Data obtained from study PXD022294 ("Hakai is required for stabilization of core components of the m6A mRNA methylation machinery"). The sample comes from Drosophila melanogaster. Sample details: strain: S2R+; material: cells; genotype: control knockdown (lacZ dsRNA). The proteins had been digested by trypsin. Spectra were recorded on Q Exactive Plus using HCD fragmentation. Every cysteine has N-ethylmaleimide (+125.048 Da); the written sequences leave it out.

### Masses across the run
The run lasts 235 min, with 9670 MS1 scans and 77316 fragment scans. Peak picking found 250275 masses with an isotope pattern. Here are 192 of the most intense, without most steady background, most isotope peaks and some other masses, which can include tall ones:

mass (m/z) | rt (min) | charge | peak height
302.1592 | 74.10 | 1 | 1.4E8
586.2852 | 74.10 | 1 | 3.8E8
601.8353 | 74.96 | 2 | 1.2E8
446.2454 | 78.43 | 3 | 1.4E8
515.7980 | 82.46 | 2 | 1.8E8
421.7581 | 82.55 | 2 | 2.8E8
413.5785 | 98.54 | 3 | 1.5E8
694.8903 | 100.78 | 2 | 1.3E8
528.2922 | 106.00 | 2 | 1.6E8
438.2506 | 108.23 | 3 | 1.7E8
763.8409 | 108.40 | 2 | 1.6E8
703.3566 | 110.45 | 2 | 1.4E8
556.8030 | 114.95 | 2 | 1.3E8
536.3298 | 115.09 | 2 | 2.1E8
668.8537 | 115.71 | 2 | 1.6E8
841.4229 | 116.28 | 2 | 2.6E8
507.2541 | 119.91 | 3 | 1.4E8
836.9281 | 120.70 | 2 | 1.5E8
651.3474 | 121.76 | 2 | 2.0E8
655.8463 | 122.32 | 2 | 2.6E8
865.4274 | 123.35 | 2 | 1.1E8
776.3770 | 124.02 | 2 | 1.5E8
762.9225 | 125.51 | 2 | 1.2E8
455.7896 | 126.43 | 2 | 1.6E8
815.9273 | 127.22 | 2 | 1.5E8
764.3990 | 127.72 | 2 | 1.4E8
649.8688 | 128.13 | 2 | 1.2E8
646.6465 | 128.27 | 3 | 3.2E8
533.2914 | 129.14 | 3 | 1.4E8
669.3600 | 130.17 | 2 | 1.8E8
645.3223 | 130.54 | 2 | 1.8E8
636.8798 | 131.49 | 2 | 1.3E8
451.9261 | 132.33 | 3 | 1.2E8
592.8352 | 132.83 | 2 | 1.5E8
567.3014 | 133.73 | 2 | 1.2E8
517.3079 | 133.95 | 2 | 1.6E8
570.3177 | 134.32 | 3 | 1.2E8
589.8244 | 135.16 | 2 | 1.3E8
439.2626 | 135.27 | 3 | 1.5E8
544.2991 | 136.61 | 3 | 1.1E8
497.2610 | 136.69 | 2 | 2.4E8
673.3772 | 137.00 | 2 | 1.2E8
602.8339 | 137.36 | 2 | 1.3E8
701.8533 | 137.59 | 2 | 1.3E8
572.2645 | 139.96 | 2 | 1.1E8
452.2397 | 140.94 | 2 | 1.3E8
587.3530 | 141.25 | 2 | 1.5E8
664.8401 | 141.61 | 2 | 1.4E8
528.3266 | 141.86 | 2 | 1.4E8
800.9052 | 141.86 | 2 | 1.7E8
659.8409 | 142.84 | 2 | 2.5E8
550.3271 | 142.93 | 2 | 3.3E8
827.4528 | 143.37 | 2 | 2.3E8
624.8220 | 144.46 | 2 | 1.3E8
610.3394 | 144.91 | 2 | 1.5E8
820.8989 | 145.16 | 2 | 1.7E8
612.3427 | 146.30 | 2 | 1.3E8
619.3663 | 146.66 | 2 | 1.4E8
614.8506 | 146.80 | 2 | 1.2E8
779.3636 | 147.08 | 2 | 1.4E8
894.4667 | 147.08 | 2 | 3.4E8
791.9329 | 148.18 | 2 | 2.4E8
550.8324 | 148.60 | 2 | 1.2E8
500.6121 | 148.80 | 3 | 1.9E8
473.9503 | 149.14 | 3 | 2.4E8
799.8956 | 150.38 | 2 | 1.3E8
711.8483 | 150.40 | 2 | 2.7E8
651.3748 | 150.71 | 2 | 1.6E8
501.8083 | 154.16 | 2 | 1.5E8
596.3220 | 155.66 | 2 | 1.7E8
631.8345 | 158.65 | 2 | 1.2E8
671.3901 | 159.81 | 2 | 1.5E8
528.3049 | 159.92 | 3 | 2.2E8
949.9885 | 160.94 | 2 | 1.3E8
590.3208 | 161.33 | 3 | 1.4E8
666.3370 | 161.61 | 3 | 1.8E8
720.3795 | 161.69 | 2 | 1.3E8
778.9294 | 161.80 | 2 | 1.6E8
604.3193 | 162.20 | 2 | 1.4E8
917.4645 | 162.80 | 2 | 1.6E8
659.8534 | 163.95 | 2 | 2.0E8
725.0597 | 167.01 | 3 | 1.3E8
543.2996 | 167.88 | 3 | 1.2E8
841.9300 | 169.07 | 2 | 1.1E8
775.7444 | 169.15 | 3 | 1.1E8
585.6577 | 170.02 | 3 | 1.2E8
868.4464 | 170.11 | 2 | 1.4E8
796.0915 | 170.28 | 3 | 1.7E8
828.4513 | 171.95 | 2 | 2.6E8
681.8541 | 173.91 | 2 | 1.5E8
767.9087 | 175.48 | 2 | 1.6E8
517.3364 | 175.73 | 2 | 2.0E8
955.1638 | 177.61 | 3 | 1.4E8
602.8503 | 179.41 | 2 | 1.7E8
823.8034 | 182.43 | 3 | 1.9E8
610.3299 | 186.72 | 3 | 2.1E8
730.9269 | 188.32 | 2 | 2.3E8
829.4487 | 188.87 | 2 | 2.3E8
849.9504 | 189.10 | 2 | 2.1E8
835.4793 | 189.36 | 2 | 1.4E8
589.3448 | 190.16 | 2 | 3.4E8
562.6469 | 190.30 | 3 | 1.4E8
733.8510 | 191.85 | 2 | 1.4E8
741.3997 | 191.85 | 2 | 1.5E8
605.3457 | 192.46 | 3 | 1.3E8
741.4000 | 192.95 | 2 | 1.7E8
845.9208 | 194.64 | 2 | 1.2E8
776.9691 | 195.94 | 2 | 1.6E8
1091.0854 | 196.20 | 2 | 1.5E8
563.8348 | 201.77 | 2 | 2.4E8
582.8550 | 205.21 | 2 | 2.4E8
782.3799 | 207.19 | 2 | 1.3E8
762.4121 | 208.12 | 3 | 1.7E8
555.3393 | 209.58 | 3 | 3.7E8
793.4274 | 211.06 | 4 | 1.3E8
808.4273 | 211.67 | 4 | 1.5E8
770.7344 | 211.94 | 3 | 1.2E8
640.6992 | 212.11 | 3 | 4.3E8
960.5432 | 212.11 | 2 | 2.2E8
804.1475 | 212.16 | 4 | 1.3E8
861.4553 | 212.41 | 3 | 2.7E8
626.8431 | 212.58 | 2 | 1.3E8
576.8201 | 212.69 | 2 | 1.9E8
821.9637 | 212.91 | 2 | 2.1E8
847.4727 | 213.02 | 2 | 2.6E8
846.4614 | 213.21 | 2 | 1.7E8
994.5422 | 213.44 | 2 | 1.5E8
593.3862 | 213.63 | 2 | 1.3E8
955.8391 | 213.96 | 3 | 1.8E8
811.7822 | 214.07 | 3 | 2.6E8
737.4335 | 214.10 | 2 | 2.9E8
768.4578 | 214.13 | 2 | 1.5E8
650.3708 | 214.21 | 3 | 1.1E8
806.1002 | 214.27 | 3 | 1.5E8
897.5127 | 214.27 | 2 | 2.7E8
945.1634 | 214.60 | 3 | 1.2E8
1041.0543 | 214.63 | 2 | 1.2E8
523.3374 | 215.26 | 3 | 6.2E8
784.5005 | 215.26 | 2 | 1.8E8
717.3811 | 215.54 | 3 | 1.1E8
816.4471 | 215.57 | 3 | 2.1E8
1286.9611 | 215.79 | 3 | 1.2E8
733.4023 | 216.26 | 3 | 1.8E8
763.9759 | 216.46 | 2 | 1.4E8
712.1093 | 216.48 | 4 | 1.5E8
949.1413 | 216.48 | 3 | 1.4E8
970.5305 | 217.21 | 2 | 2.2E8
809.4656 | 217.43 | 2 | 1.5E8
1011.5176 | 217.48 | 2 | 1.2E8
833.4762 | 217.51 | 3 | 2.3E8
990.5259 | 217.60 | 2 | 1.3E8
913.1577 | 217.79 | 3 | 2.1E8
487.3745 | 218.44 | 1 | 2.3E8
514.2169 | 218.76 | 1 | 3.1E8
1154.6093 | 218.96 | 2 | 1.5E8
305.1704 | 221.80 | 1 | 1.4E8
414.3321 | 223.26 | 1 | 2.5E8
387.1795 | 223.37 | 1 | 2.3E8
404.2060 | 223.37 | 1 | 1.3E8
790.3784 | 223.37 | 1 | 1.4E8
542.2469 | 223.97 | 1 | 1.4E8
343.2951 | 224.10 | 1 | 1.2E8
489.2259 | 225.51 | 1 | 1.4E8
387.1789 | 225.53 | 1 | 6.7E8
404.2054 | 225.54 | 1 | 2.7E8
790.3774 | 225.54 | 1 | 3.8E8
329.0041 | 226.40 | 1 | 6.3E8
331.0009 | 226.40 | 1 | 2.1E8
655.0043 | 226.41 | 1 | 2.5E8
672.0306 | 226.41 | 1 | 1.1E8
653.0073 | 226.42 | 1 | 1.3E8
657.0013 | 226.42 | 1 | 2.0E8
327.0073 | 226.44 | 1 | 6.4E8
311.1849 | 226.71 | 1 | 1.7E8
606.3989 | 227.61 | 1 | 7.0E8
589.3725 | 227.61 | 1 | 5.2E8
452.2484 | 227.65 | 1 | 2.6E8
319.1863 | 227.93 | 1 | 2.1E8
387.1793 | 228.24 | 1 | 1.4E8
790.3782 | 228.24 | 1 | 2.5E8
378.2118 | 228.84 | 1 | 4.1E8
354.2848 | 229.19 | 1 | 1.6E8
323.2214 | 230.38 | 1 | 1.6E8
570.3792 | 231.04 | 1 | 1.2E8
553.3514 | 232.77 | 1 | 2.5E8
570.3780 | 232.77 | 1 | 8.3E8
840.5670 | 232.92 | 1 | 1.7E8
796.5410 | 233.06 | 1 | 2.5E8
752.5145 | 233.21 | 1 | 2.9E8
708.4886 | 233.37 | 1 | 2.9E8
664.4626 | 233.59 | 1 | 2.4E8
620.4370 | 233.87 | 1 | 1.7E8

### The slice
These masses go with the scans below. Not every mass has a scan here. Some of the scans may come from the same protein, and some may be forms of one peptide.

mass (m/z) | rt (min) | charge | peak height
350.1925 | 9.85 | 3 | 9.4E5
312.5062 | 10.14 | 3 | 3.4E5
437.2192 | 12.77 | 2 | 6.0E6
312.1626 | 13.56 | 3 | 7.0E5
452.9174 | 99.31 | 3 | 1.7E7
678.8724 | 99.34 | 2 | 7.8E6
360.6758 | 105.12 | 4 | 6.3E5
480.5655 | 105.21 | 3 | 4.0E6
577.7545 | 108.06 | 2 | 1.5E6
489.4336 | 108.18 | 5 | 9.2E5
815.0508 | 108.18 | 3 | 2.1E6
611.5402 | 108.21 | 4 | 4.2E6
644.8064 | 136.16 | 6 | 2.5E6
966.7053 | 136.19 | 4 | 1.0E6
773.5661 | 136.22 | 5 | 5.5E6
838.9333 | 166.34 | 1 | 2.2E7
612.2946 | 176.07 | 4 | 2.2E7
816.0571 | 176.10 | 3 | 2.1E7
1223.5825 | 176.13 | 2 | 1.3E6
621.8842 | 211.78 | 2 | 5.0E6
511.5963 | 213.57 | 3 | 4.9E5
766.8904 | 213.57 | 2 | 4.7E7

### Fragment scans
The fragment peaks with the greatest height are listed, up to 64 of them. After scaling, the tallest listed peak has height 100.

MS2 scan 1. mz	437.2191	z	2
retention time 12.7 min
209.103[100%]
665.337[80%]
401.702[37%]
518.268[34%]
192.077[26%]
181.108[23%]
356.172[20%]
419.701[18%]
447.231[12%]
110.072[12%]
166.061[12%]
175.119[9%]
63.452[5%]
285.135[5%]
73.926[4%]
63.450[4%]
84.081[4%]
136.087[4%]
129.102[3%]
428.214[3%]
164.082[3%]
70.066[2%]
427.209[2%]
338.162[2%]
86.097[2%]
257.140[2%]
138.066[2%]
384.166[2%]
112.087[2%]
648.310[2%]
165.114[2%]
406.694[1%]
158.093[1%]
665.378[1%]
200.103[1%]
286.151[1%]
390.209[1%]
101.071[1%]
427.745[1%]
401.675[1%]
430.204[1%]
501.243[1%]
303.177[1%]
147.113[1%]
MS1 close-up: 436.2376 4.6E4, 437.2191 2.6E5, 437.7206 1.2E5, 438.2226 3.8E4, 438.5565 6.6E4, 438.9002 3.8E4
Identified fragments:
175.12 → y1 +R
303.18 → y2 +Q
390.21 → y3 +S
447.23 → y4 +G
518.27 → y5 +A
665.34 → y6 +F
401.70 → y7++ +H
209.10 → b2 +AH
356.17 → b3 +F
427.21 → b4 +A
158.09 → y1-NH3
286.15 → y2-NH3
430.20 → y4-NH3
501.24 → y5-NH3
648.31 → y6-NH3
338.16 → b3-H2O
181.11 → a2
428.21 → precursor-H2O++
257.14 → int HF-CO
285.14 → int HF
101.07 → Q immonium
110.07 → H immonium
112.09 → R-NH3 immonium
Peptide call: AHFAGSQR (very strong, 99%)
From: Glucosidase II subunit alpha (GCS2alpha, Q7KMM4)

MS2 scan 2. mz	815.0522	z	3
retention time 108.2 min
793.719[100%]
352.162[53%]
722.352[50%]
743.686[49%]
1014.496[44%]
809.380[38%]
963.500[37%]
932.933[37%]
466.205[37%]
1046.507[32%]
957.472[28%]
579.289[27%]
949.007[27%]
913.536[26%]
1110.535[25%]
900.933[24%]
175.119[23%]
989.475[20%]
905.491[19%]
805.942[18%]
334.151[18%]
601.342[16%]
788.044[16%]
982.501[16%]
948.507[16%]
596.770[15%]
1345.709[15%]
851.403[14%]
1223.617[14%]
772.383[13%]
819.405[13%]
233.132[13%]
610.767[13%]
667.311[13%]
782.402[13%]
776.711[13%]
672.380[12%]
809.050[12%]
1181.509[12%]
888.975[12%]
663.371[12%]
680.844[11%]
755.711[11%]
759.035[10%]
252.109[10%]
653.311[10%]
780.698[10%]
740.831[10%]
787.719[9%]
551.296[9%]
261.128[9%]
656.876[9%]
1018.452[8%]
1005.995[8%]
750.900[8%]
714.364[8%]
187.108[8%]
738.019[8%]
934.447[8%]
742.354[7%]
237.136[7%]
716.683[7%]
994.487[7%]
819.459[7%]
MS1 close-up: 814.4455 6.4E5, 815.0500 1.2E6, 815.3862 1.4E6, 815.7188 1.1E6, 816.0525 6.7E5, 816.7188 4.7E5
Identified fragments:
175.12 → y1 +R
601.34 → y5
672.38 → y6 +A
963.50 → y9 +GSF
1110.54 → y10 +M(+15.99)
1223.62 → y11 +L
680.84 → y12++ +H
851.40 → y15++ +GHM(+15.99)
932.93 → y16++ +Y
989.48 → y17++ +L
1046.51 → y18++ +N
743.69 → y19+++ +H
776.71 → y20+++ +V
352.16 → b3 +DVH
466.21 → b4 +N
579.29 → b5 +L
742.35 → b6 +Y
610.77 → b10++
667.31 → b11++ +L
740.83 → b12++ +M(+15.99)
819.41 → y15-CH4SO++
900.93 → y16-CH4SO++
957.47 → y17-CH4SO++
1014.50 → y18-CH4SO++
334.15 → b3-H2O
187.11 → a2
551.30 → a5
793.72 → precursor-CH4SO+++
809.05 → precursor-H2O+++
809.38 → precursor-NH3+++
233.13 → int LM(+15.99)-CO
237.14 → int VH
252.11 → int HN
261.13 → int LM(+15.99)
Peptide call: DVHNLYGHM(+15.99)HLM(+15.99)GSFAGLQQR (very strong, 99%)
From: Glucosidase II subunit alpha (GCS2alpha, Q7KMM4)

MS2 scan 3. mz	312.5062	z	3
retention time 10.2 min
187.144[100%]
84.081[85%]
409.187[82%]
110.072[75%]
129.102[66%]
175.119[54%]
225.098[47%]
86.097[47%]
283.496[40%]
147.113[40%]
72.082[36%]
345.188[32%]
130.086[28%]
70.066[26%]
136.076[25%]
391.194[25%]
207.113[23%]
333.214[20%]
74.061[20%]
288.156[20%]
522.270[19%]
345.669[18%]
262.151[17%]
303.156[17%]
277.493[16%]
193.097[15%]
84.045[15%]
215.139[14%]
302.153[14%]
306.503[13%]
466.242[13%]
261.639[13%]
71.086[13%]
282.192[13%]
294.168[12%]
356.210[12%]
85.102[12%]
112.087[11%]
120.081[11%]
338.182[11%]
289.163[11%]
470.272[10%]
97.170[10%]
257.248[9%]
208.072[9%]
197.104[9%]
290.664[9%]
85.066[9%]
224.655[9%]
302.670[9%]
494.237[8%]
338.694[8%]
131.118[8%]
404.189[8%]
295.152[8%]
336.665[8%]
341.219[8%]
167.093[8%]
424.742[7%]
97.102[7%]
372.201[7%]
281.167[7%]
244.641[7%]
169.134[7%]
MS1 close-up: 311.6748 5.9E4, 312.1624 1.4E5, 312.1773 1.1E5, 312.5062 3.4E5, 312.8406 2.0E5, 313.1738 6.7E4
Identified fragments:
147.11 → y1 +K
74.06 → y1++
333.21 → y3 +SV
470.27 → y4 +H
356.21 → y6++ +LQ
424.74 → y7++ +H
283.50 → y7+++
225.10 → b2 +SH
338.18 → b3 +L
466.24 → b4 +Q
302.15 → b5++ +H
345.67 → b6++ +S
129.10 → y1-H2O
130.09 → y1-NH3
290.66 → y5-H2O++
336.67 → b6-H2O++
197.10 → a2
306.50 → precursor-H2O+++
72.08 → V immonium
84.05 → Q-NH3 immonium
84.08 → K-NH3 immonium
86.10 → L/I immonium
110.07 → H immonium
Peptide call: SHLQHSVK (very strong, 99%)
From: Glucosidase II subunit alpha (GCS2alpha, Q7KMM4)

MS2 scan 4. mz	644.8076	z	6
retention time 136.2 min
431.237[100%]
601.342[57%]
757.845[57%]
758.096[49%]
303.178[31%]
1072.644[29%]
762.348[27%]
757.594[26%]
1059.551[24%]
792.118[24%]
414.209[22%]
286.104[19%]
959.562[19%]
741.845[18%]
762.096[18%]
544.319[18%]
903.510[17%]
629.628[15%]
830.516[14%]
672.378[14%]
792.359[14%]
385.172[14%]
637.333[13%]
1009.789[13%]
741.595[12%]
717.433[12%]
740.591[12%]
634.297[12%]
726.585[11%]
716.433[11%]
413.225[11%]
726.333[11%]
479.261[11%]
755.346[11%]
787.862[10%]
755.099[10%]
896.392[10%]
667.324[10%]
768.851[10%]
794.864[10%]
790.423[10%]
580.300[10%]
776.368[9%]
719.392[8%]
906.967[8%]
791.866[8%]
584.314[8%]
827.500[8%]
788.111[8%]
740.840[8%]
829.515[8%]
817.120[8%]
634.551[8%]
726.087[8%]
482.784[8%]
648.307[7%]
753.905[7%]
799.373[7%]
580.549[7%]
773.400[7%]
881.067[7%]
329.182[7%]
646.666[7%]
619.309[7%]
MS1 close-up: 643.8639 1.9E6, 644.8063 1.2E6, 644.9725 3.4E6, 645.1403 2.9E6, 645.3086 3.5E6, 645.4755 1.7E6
Identified fragments:
303.18 → y2 +QR
431.24 → y3 +Q
544.32 → y4 +L
601.34 → y5 +G
672.38 → y6 +A
479.26 → b4
768.85 → b12++
629.63 → b15+++ +VHN
667.32 → b16+++ +L
881.07 → b21+++
413.23 → y3-H2O
414.21 → y3-NH3
584.31 → y5-NH3
Peptide call: DLIHYGNWEHRDVHNLYGHM(+15.99)HLM(+15.99)GSFAGLQQR (strong, 90%)
From: Glucosidase II subunit alpha (GCS2alpha, Q7KMM4)

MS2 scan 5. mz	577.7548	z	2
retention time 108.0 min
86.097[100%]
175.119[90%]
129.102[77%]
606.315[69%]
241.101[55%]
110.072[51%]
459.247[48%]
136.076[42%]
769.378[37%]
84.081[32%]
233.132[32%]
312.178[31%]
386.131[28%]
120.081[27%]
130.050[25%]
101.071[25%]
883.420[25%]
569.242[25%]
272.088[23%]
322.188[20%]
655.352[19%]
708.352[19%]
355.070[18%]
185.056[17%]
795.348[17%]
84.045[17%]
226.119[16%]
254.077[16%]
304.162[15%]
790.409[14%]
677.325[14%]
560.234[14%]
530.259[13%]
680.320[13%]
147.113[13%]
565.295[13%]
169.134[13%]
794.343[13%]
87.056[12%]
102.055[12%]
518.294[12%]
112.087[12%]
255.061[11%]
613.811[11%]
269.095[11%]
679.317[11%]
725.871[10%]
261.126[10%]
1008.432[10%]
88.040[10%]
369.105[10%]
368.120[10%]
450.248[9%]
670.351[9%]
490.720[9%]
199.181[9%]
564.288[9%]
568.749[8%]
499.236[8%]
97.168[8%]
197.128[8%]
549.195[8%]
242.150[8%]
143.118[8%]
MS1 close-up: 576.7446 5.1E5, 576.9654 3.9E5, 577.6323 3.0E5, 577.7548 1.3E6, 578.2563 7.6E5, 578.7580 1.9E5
Identified fragments:
175.12 → y1 +R
312.18 → y2 +H
459.25 → y3 +F
606.32 → y4 +F
769.38 → y5 +Y
883.42 → y6 +N
499.24 → y7++ +N
272.09 → b2 +(+42.01)-DN
386.13 → b3 +N
549.20 → b4 +Y
490.72 → y7-NH3++
254.08 → b2-H2O
255.06 → b2-NH3
368.12 → b3-H2O
369.11 → b3-NH3
130.05 → a1
568.75 → precursor-H2O++
569.24 → precursor-NH3++
87.06 → N immonium
88.04 → D immonium
110.07 → H immonium
112.09 → R-NH3 immonium
120.08 → F immonium
136.08 → Y immonium
Peptide call: (+42.01)-DNNYFFHR (moderate, 65%); else another sequence or form (very weak, 35%)
From: Glucosidase II subunit alpha (GCS2alpha, Q7KMM4), if the peptide is right

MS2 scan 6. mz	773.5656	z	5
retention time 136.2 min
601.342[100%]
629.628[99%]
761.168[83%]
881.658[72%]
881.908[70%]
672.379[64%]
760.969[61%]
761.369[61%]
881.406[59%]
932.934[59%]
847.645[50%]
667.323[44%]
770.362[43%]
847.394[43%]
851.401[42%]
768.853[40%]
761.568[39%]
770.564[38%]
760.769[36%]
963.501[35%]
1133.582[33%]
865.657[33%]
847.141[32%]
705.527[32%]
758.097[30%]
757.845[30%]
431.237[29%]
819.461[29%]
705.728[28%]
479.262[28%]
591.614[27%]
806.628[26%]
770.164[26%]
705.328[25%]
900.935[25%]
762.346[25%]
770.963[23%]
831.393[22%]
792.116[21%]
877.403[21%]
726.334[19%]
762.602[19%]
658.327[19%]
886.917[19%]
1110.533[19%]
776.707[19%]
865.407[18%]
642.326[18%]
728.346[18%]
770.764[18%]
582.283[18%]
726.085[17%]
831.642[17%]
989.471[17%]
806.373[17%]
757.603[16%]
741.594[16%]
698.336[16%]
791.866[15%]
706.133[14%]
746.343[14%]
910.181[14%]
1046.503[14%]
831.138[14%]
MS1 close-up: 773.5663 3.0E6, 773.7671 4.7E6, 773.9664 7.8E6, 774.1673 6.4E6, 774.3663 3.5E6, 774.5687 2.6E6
Same neutral mass as scan 4, in a different charge state and at about the same time. The peaks in common include scan 4's b4, b12++, b15+++, b16+++, y3, y5 and y6.
Identified fragments:
431.24 → y3 +QQR
601.34 → y5 +GL
672.38 → y6 +A
963.50 → y9 +GSF
1110.53 → y10 +M(+15.99)
851.40 → y15++
932.93 → y16++ +Y
989.47 → y17++ +L
1046.50 → y18++ +N
776.71 → y20+++ +VH
705.33 → y29^5
479.26 → b4
642.33 → b5 +Y
768.85 → b12++
886.92 → b14++ +VH
591.61 → b14+++
629.63 → b15+++ +N
667.32 → b16+++ +L
900.94 → y16-CH4SO++
760.77 → precursor-CH4SO^5
770.16 → precursor-NH3^5
705.53 → y29^5 isotope
705.73 → y29^5 2nd isotope
760.97 → precursor-CH4SO^5 isotope
761.17 → precursor-CH4SO^5 2nd isotope
761.37 → precursor-CH4SO^5 3rd isotope
770.36 → precursor-NH3^5 isotope
770.56 → precursor-NH3^5 2nd isotope
770.76 → precursor-NH3^5 3rd isotope
Peptide call: DLIHYGNWEHRDVHNLYGHM(+15.99)HLM(+15.99)GSFAGLQQR (strong, 90%)
From: Glucosidase II subunit alpha (GCS2alpha, Q7KMM4)

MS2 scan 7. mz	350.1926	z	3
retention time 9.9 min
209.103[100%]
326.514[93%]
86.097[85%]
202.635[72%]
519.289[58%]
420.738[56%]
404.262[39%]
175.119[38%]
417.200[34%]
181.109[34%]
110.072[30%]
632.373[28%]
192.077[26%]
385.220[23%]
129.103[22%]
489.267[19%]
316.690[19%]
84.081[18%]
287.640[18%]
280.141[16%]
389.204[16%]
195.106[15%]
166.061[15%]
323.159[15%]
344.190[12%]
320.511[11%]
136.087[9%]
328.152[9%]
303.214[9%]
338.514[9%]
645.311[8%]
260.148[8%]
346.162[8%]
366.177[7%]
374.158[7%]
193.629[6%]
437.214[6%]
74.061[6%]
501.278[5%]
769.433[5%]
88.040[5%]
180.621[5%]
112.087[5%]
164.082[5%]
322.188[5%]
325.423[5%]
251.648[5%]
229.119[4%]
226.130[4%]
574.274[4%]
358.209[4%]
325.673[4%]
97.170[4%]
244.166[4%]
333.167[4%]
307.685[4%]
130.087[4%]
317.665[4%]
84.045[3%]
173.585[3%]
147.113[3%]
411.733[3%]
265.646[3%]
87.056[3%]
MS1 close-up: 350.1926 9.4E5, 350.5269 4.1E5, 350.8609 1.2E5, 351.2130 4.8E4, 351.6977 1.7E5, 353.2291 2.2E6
Identified fragments:
175.12 → y1 +R
303.21 → y2 +K
404.26 → y3 +T
202.64 → y3++
519.29 → y4 +D
260.15 → y4++
632.37 → y5 +I
316.69 → y5++
769.43 → y6 +H
385.22 → y6++
420.74 → y7++ +A
489.27 → y8++ +H
326.51 → y8+++
209.10 → b2 +AH
280.14 → b3 +A
417.20 → b4 +H
265.65 → b5++ +I
645.31 → b6 +D
323.16 → b6++
193.63 → y3-H2O++
501.28 → y4-H2O
307.69 → y5-H2O++
411.73 → y7-H2O++
181.11 → a2
389.20 → a4
344.19 → precursor-H2O+++
229.12 → int ID
322.19 → int AHI
346.16 → int HAH
366.18 → int HID
437.21 → int AHID
74.06 → T immonium
84.08 → K-NH3 immonium
86.10 → L/I immonium
88.04 → D immonium
110.07 → H immonium
112.09 → R-NH3 immonium
Peptide call: AHAHIDTKR (very strong, 99%)
From: Glucosidase II subunit alpha (GCS2alpha, Q7KMM4)

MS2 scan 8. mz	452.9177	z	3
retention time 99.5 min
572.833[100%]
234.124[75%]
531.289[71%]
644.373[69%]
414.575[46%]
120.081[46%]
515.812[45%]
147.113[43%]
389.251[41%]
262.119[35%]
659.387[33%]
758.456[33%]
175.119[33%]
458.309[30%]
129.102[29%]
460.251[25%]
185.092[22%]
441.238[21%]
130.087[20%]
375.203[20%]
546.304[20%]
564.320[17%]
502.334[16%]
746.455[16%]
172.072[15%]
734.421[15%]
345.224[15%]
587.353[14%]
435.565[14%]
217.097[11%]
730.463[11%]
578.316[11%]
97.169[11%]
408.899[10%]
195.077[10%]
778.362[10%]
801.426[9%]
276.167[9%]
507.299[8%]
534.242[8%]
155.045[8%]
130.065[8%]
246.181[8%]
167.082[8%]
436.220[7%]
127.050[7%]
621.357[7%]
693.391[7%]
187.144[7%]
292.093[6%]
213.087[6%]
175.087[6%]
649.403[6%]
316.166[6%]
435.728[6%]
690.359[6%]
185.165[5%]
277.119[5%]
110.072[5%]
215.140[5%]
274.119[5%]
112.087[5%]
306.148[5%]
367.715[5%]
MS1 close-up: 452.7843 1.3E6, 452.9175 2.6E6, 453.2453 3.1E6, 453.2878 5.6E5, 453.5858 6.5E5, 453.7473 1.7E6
Identified fragments:
175.12 → y1 +R
276.17 → y2 +T
389.25 → y3 +L
502.33 → y4 +I
649.40 → y5 +F
746.46 → y6 +P
515.81 → y8++ +QR
572.83 → y9++ +N
621.36 → y10++ +P
414.58 → y10+++
213.09 → b2 +DP
306.15 → b5++ +NQR
507.30 → y8-NH3++
564.32 → y9-NH3++
195.08 → b2-H2O
185.09 → a2
112.09 → R-NH3 immonium
120.08 → F immonium
Peptide call: DPNQRPFILTR (very strong, 99%)
From: Glucosidase II subunit alpha (GCS2alpha, Q7KMM4)

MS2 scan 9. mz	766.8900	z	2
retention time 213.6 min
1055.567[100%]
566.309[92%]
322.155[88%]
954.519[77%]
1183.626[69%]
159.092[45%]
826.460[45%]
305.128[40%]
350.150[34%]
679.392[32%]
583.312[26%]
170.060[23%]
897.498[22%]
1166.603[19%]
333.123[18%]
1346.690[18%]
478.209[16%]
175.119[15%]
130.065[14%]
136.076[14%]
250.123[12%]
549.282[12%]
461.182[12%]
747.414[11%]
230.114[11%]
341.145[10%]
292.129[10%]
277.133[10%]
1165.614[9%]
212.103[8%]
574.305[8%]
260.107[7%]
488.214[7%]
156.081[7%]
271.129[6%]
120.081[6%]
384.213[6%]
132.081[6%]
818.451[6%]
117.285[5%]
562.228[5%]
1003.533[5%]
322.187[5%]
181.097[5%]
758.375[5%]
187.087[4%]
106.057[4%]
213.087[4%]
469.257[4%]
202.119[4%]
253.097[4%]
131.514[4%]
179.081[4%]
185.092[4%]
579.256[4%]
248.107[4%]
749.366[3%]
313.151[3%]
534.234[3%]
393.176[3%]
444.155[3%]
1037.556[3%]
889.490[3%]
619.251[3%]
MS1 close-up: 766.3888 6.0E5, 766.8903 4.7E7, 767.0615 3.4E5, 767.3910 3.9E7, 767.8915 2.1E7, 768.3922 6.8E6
Identified fragments:
175.12 → y1 +R
322.19 → y2 +F
469.26 → y3 +F
566.31 → y4 +P
679.39 → y5 +L
826.46 → y6 +F
897.50 → y7 +A
954.52 → y8 +G
1055.57 → y9 +T
1183.63 → y10 +Q
1346.69 → y11 +Y
350.15 → b2 +WY
478.21 → b3 +Q
579.26 → b4 +T
549.28 → y4-NH3
1037.56 → y9-H2O
1165.61 → y10-H2O
1166.60 → y10-NH3
583.31 → y10-H2O++
461.18 → b3-NH3
562.23 → b4-NH3
619.25 → b5-NH3
322.16 → a2
758.38 → precursor-NH3++
202.12 → int QT-CO
212.10 → int QT-H2O
230.11 → int QT
292.13 → int YQ
393.18 → int YQT
120.08 → F immonium
136.08 → Y immonium
159.09 → W immonium
Peptide call: WYQTGAFLPFFR (very strong, 99%)
From: Glucosidase II subunit alpha (GCS2alpha, Q7KMM4)

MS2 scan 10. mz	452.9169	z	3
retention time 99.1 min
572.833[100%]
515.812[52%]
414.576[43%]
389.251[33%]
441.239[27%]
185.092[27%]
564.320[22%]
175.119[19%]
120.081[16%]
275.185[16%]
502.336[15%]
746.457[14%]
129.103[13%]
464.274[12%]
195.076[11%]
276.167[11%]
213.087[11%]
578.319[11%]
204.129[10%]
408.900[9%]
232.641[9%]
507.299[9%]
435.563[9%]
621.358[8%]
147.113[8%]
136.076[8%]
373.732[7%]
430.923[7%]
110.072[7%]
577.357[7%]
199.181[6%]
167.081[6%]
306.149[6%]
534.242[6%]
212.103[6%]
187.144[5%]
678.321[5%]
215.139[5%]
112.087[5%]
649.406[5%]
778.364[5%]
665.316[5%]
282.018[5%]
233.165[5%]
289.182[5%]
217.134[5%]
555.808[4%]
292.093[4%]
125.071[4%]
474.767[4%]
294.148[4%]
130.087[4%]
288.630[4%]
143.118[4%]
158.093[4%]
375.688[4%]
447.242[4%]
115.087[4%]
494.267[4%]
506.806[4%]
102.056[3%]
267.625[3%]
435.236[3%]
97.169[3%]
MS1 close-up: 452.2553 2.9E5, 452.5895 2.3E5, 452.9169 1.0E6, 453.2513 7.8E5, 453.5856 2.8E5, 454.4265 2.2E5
The same precursor as scan 8 and at about the same time. Shared peaks include scan 8's y3, y4, y5, y6, y8++, y9++, y10++ and y10+++.
Identified fragments:
175.12 → y1 +R
276.17 → y2 +T
389.25 → y3 +L
502.34 → y4 +I
649.41 → y5 +F
746.46 → y6 +P
373.73 → y6++
515.81 → y8++ +QR
572.83 → y9++ +N
621.36 → y10++ +P
414.58 → y10+++
213.09 → b2 +DP
306.15 → b5++ +NQR
158.09 → y1-NH3
506.81 → y8-H2O++
507.30 → y8-NH3++
564.32 → y9-NH3++
195.08 → b2-H2O
185.09 → a2
447.24 → precursor-NH3+++
187.14 → int LT-CO
212.10 → int PN
215.14 → int LT
112.09 → R-NH3 immonium
120.08 → F immonium
Peptide call: DPNQRPFILTR (very strong, 99%)
From: Glucosidase II subunit alpha (GCS2alpha, Q7KMM4)

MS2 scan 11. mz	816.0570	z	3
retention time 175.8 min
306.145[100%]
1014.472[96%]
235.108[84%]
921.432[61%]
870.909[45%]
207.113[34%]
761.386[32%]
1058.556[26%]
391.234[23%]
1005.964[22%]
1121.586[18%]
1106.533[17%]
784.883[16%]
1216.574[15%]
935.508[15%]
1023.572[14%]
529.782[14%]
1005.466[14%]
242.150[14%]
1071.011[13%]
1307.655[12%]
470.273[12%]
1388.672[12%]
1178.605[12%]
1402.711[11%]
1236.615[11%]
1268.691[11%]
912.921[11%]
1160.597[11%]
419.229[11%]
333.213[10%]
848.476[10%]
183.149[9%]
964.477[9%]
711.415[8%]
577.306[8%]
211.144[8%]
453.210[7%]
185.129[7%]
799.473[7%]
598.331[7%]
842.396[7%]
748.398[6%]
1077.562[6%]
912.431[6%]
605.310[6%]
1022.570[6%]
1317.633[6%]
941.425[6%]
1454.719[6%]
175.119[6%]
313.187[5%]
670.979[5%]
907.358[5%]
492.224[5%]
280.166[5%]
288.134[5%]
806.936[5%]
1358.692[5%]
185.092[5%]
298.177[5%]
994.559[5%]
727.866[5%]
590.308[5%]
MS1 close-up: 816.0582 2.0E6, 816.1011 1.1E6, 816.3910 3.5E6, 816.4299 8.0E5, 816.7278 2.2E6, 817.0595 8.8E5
Identified fragments:
333.21 → y3 +SVK
470.27 → y4 +H
598.33 → y5 +Q
711.42 → y6 +L
848.48 → y7 +H
935.51 → y8 +S
1121.59 → y9 +W
1236.62 → y10 +D
1307.66 → y11 +A
1454.72 → y12 +F
727.87 → y12++
784.88 → y13++ +N
842.40 → y14++ +D
870.91 → y15++ +G
921.43 → y16++ +T
1014.47 → y17++ +W
1071.01 → y18++ +I
1106.53 → y19++ +A
235.11 → b2 +YA
306.15 → b3 +A
419.23 → b4 +I
605.31 → b5 +W
912.43 → y16-H2O++
912.92 → y16-NH3++
1005.47 → y17-H2O++
1005.96 → y17-NH3++
288.13 → b3-H2O
207.11 → a2
391.23 → a4
185.13 → int AI
242.15 → int LQ
Peptide call: YAAIWTGDNFADWSHLQHSVK (very strong, 99%)
From: Glucosidase II subunit alpha (GCS2alpha, Q7KMM4)

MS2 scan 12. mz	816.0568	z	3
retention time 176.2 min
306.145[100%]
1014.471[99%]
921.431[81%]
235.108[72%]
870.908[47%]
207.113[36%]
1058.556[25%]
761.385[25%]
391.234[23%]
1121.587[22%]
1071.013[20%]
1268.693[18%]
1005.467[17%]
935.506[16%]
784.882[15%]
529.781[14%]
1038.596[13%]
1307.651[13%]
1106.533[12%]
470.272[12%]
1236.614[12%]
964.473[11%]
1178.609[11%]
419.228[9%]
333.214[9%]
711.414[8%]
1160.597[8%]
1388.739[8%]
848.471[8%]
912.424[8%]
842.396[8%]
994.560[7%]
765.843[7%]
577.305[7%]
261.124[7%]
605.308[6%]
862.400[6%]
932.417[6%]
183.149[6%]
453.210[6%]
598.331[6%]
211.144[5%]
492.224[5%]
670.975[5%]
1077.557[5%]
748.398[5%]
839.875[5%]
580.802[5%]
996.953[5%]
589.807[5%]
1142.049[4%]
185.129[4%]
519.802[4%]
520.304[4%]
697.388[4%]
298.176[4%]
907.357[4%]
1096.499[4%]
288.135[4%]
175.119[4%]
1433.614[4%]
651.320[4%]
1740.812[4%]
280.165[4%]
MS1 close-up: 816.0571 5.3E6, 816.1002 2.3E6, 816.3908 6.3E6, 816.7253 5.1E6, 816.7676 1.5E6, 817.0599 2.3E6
The same precursor as scan 11 and at about the same time. Shared peaks include scan 11's y11, y13++, y14++, y15++, y16++, y17++, y18++ and y19++.
Identified fragments:
333.21 → y3 +SVK
470.27 → y4 +H
598.33 → y5 +Q
711.41 → y6 +L
848.47 → y7 +H
935.51 → y8 +S
1121.59 → y9 +W
1236.61 → y10 +D
1307.65 → y11 +A
784.88 → y13++ +NF
842.40 → y14++ +D
1740.81 → y15 +G
870.91 → y15++
921.43 → y16++ +T
1014.47 → y17++ +W
1071.01 → y18++ +I
1106.53 → y19++ +A
1142.05 → y20++ +A
235.11 → b2 +YA
306.15 → b3 +A
419.23 → b4 +I
605.31 → b5 +W
862.40 → y15-NH3++
912.42 → y16-H2O++
1005.47 → y17-H2O++
288.14 → b3-H2O
207.11 → a2
391.23 → a4
185.13 → int AI
Peptide call: YAAIWTGDNFADWSHLQHSVK (very strong, 99%)
From: Glucosidase II subunit alpha (GCS2alpha, Q7KMM4)

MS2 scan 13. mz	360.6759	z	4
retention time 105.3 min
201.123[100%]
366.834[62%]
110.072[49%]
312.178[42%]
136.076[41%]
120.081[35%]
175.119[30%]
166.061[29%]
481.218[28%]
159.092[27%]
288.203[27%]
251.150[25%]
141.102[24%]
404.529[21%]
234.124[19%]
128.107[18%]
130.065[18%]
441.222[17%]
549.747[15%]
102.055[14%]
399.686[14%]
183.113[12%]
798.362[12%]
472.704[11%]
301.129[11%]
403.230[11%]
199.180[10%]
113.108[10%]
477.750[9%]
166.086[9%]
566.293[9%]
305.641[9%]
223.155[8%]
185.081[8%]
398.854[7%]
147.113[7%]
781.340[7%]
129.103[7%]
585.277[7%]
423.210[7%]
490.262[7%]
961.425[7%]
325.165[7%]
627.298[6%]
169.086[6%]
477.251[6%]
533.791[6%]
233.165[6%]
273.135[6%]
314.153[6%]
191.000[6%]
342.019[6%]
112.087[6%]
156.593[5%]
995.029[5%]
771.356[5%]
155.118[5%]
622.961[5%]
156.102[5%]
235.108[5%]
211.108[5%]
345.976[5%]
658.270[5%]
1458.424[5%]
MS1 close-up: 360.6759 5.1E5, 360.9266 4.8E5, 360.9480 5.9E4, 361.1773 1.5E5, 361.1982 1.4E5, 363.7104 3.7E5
Identified fragments:
175.12 → y1 +R
312.18 → y2 +H
156.59 → y2++
441.22 → y3 +E
627.30 → y4 +W
314.15 → y4++
798.36 → y6 +GN
399.69 → y6++
961.43 → y7 +Y
481.22 → y7++
549.75 → y8++ +H
366.83 → y8+++
404.53 → y9+++ +I
423.21 → y3-H2O
305.64 → y4-NH3++
781.34 → y6-NH3
472.70 → y7-NH3++
211.11 → b2-H2O
201.12 → a2
223.16 → int IH-CO
251.15 → int IH
273.14 → int HY-CO
301.13 → int HY
102.06 → E immonium
110.07 → H immonium
112.09 → R-NH3 immonium
136.08 → Y immonium
159.09 → W immonium
Peptide call: DLIHYGNWEHR (very strong, 99%)
From: Glucosidase II subunit alpha (GCS2alpha, Q7KMM4)

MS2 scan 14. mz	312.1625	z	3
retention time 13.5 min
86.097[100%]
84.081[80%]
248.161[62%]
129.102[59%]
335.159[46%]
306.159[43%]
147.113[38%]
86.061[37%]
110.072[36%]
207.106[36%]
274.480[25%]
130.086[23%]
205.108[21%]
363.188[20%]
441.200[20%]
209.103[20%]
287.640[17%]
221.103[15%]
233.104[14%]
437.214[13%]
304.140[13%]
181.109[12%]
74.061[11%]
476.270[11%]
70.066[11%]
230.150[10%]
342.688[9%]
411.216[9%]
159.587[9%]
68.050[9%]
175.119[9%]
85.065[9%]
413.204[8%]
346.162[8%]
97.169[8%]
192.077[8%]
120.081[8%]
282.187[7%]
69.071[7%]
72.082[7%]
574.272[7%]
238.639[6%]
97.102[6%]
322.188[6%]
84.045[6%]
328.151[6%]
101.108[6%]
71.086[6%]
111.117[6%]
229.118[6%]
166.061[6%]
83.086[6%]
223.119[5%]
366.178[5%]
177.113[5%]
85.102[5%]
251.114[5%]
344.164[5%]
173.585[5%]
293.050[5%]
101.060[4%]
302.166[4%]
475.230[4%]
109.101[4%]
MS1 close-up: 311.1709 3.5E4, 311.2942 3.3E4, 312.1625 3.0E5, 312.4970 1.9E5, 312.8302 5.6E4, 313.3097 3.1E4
Identified fragments:
147.11 → y1 +K
74.06 → y1++
248.16 → y2 +T
363.19 → y3 +D
476.27 → y4 +I
238.64 → y4++
342.69 → y6++ +AH
411.22 → y7++ +H
274.48 → y7+++
251.11 → b2 +(+42.01)-AH
344.16 → b6++
129.10 → y1-H2O
130.09 → y1-NH3
230.15 → y2-H2O
346.16 → y3-NH3
173.59 → y3-NH3++
233.10 → b2-H2O
304.14 → b3-H2O
441.20 → b4-H2O
221.10 → b4-H2O++
335.16 → b6-H2O++
86.06 → a1
223.12 → a2
306.16 → precursor-H2O+++
181.11 → int HA-CO
209.10 → int HA
229.12 → int ID
322.19 → int AHI
366.18 → int HID
437.21 → int AHID
84.08 → K-NH3 immonium
86.10 → L/I immonium
101.11 → K immonium
110.07 → H immonium
Peptide call: (+42.01)-AHAHIDTK (moderate, 75%); else another sequence or form (very weak, 25%)
From: Glucosidase II subunit alpha (GCS2alpha, Q7KMM4), if the peptide is right

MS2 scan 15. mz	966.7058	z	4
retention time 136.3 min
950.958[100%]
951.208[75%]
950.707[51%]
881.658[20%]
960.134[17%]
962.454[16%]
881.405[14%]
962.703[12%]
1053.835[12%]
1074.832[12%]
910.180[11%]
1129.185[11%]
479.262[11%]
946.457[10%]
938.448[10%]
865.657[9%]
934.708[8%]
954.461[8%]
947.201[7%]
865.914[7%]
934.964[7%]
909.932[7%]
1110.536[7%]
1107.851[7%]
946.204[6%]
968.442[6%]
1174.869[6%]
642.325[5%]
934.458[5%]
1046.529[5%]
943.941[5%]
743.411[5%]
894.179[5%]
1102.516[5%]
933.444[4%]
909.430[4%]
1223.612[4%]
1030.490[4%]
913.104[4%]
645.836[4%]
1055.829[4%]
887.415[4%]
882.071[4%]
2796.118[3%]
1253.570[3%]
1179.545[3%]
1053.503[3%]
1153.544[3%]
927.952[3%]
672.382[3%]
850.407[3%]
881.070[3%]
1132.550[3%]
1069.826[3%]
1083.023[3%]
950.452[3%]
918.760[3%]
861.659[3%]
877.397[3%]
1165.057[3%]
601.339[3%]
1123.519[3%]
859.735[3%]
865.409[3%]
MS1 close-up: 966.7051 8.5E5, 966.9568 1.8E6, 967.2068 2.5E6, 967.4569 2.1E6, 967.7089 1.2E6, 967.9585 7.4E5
Same neutral mass as scan 6, in a different charge state and at about the same time. Recurring here: scan 6's b4, b5, y5, y6 and y10.
Identified fragments:
601.34 → y5
672.38 → y6 +A
1110.54 → y10
1223.61 → y11 +L
1055.83 → y26+++
1074.83 → y27+++ +G
1129.19 → y28+++ +Y
1174.87 → y29+++ +H
881.41 → y29++++
479.26 → b4
642.33 → b5 +Y
943.94 → b15++
881.07 → b21+++
918.76 → b22+++ +L
946.46 → y9-NH3
950.71 → precursor-CH4SO++++
962.45 → precursor-NH3++++
881.66 → y29++++ isotope
950.96 → precursor-CH4SO++++ isotope
951.21 → precursor-CH4SO++++ 2nd isotope
962.70 → precursor-NH3++++ isotope
Peptide call: DLIHYGNWEHRDVHNLYGHM(+15.99)HLM(+15.99)GSFAGLQQR (strong, 90%)
From: Glucosidase II subunit alpha (GCS2alpha, Q7KMM4)

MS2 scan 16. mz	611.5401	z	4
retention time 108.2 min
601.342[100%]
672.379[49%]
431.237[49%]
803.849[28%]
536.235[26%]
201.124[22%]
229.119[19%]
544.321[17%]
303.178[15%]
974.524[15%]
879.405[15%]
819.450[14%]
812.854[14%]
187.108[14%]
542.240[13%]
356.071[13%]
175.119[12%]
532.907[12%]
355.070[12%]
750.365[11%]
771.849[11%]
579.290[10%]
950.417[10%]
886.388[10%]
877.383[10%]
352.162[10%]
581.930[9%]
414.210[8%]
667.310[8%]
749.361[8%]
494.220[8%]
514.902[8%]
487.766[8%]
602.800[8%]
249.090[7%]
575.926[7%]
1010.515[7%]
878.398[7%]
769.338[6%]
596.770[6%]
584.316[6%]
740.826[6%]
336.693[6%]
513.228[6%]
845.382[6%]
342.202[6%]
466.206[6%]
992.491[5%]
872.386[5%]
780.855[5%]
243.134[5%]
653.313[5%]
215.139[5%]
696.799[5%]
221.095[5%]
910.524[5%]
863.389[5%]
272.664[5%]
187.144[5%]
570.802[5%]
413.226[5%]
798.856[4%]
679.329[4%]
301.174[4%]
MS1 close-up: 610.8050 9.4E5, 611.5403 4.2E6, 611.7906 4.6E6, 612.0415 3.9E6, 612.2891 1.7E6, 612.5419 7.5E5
The same neutral mass as scan 2, at another charge and at about the same time. Recurring here: that scan's b3, b4, b5, b11++, b12++, y1, y5 and y6.
Identified fragments:
175.12 → y1 +R
303.18 → y2 +Q
431.24 → y3 +Q
544.32 → y4 +L
272.66 → y4++
601.34 → y5 +G
301.17 → y5++
672.38 → y6 +A
336.69 → y6++
819.45 → y7 +F
352.16 → b3 +DVH
466.21 → b4 +N
579.29 → b5 +L
542.24 → b9++
667.31 → b11++ +HL
740.83 → b12++ +M(+15.99)
494.22 → b12+++
769.34 → b13++ +G
513.23 → b13+++
812.85 → b14++ +S
886.39 → b15++ +F
950.42 → b17++ +AG
413.23 → y3-H2O
414.21 → y3-NH3
584.32 → y5-NH3
803.85 → b14-H2O++
877.38 → b15-H2O++
187.11 → a2
Peptide call: DVHNLYGHM(+15.99)HLM(+15.99)GSFAGLQQR (very strong, 99%)
From: Glucosidase II subunit alpha (GCS2alpha, Q7KMM4)

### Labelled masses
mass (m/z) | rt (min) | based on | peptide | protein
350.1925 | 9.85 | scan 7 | AHAHIDTKR | GCS2alpha
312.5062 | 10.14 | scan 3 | SHLQHSVK | GCS2alpha
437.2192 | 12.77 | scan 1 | AHFAGSQR | GCS2alpha
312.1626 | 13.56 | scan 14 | (+42.01)-AHAHIDTK (uncertain) | GCS2alpha, if the peptide is right
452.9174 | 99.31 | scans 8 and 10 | DPNQRPFILTR | GCS2alpha
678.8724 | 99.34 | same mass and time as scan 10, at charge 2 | DPNQRPFILTR | GCS2alpha
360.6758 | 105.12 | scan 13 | DLIHYGNWEHR | GCS2alpha
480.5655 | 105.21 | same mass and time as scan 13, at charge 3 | DLIHYGNWEHR | GCS2alpha
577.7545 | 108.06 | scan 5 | (+42.01)-DNNYFFHR (uncertain) | GCS2alpha, if the peptide is right
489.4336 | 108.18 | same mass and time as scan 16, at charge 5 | DVHNLYGHM(+15.99)HLM(+15.99)GSFAGLQQR | GCS2alpha
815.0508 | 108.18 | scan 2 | DVHNLYGHM(+15.99)HLM(+15.99)GSFAGLQQR | GCS2alpha
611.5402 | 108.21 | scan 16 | DVHNLYGHM(+15.99)HLM(+15.99)GSFAGLQQR | GCS2alpha
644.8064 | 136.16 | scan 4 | DLIHYGNWEHRDVHNLYGHM(+15.99)HLM(+15.99)GSFAGLQQR | GCS2alpha
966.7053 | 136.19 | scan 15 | DLIHYGNWEHRDVHNLYGHM(+15.99)HLM(+15.99)GSFAGLQQR | GCS2alpha
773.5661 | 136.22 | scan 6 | DLIHYGNWEHRDVHNLYGHM(+15.99)HLM(+15.99)GSFAGLQQR | GCS2alpha
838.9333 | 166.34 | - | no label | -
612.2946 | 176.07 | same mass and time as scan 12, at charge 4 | YAAIWTGDNFADWSHLQHSVK | GCS2alpha
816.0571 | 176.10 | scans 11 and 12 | YAAIWTGDNFADWSHLQHSVK | GCS2alpha
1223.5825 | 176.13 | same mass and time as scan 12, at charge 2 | YAAIWTGDNFADWSHLQHSVK | GCS2alpha
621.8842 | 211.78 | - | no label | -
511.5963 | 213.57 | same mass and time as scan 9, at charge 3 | WYQTGAFLPFFR | GCS2alpha
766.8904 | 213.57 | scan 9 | WYQTGAFLPFFR | GCS2alpha

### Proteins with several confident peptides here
- Scans 1, 2, 3, 4, 6, 7, 8, 9, 10, 11, 12, 13, 15 and 16: 9 peptides of Glucosidase II subunit alpha (GCS2alpha, Q7KMM4). These scans cover residues 537-608 and 640-660 of its 924 residues. Scans 5 and 14 may belong here too.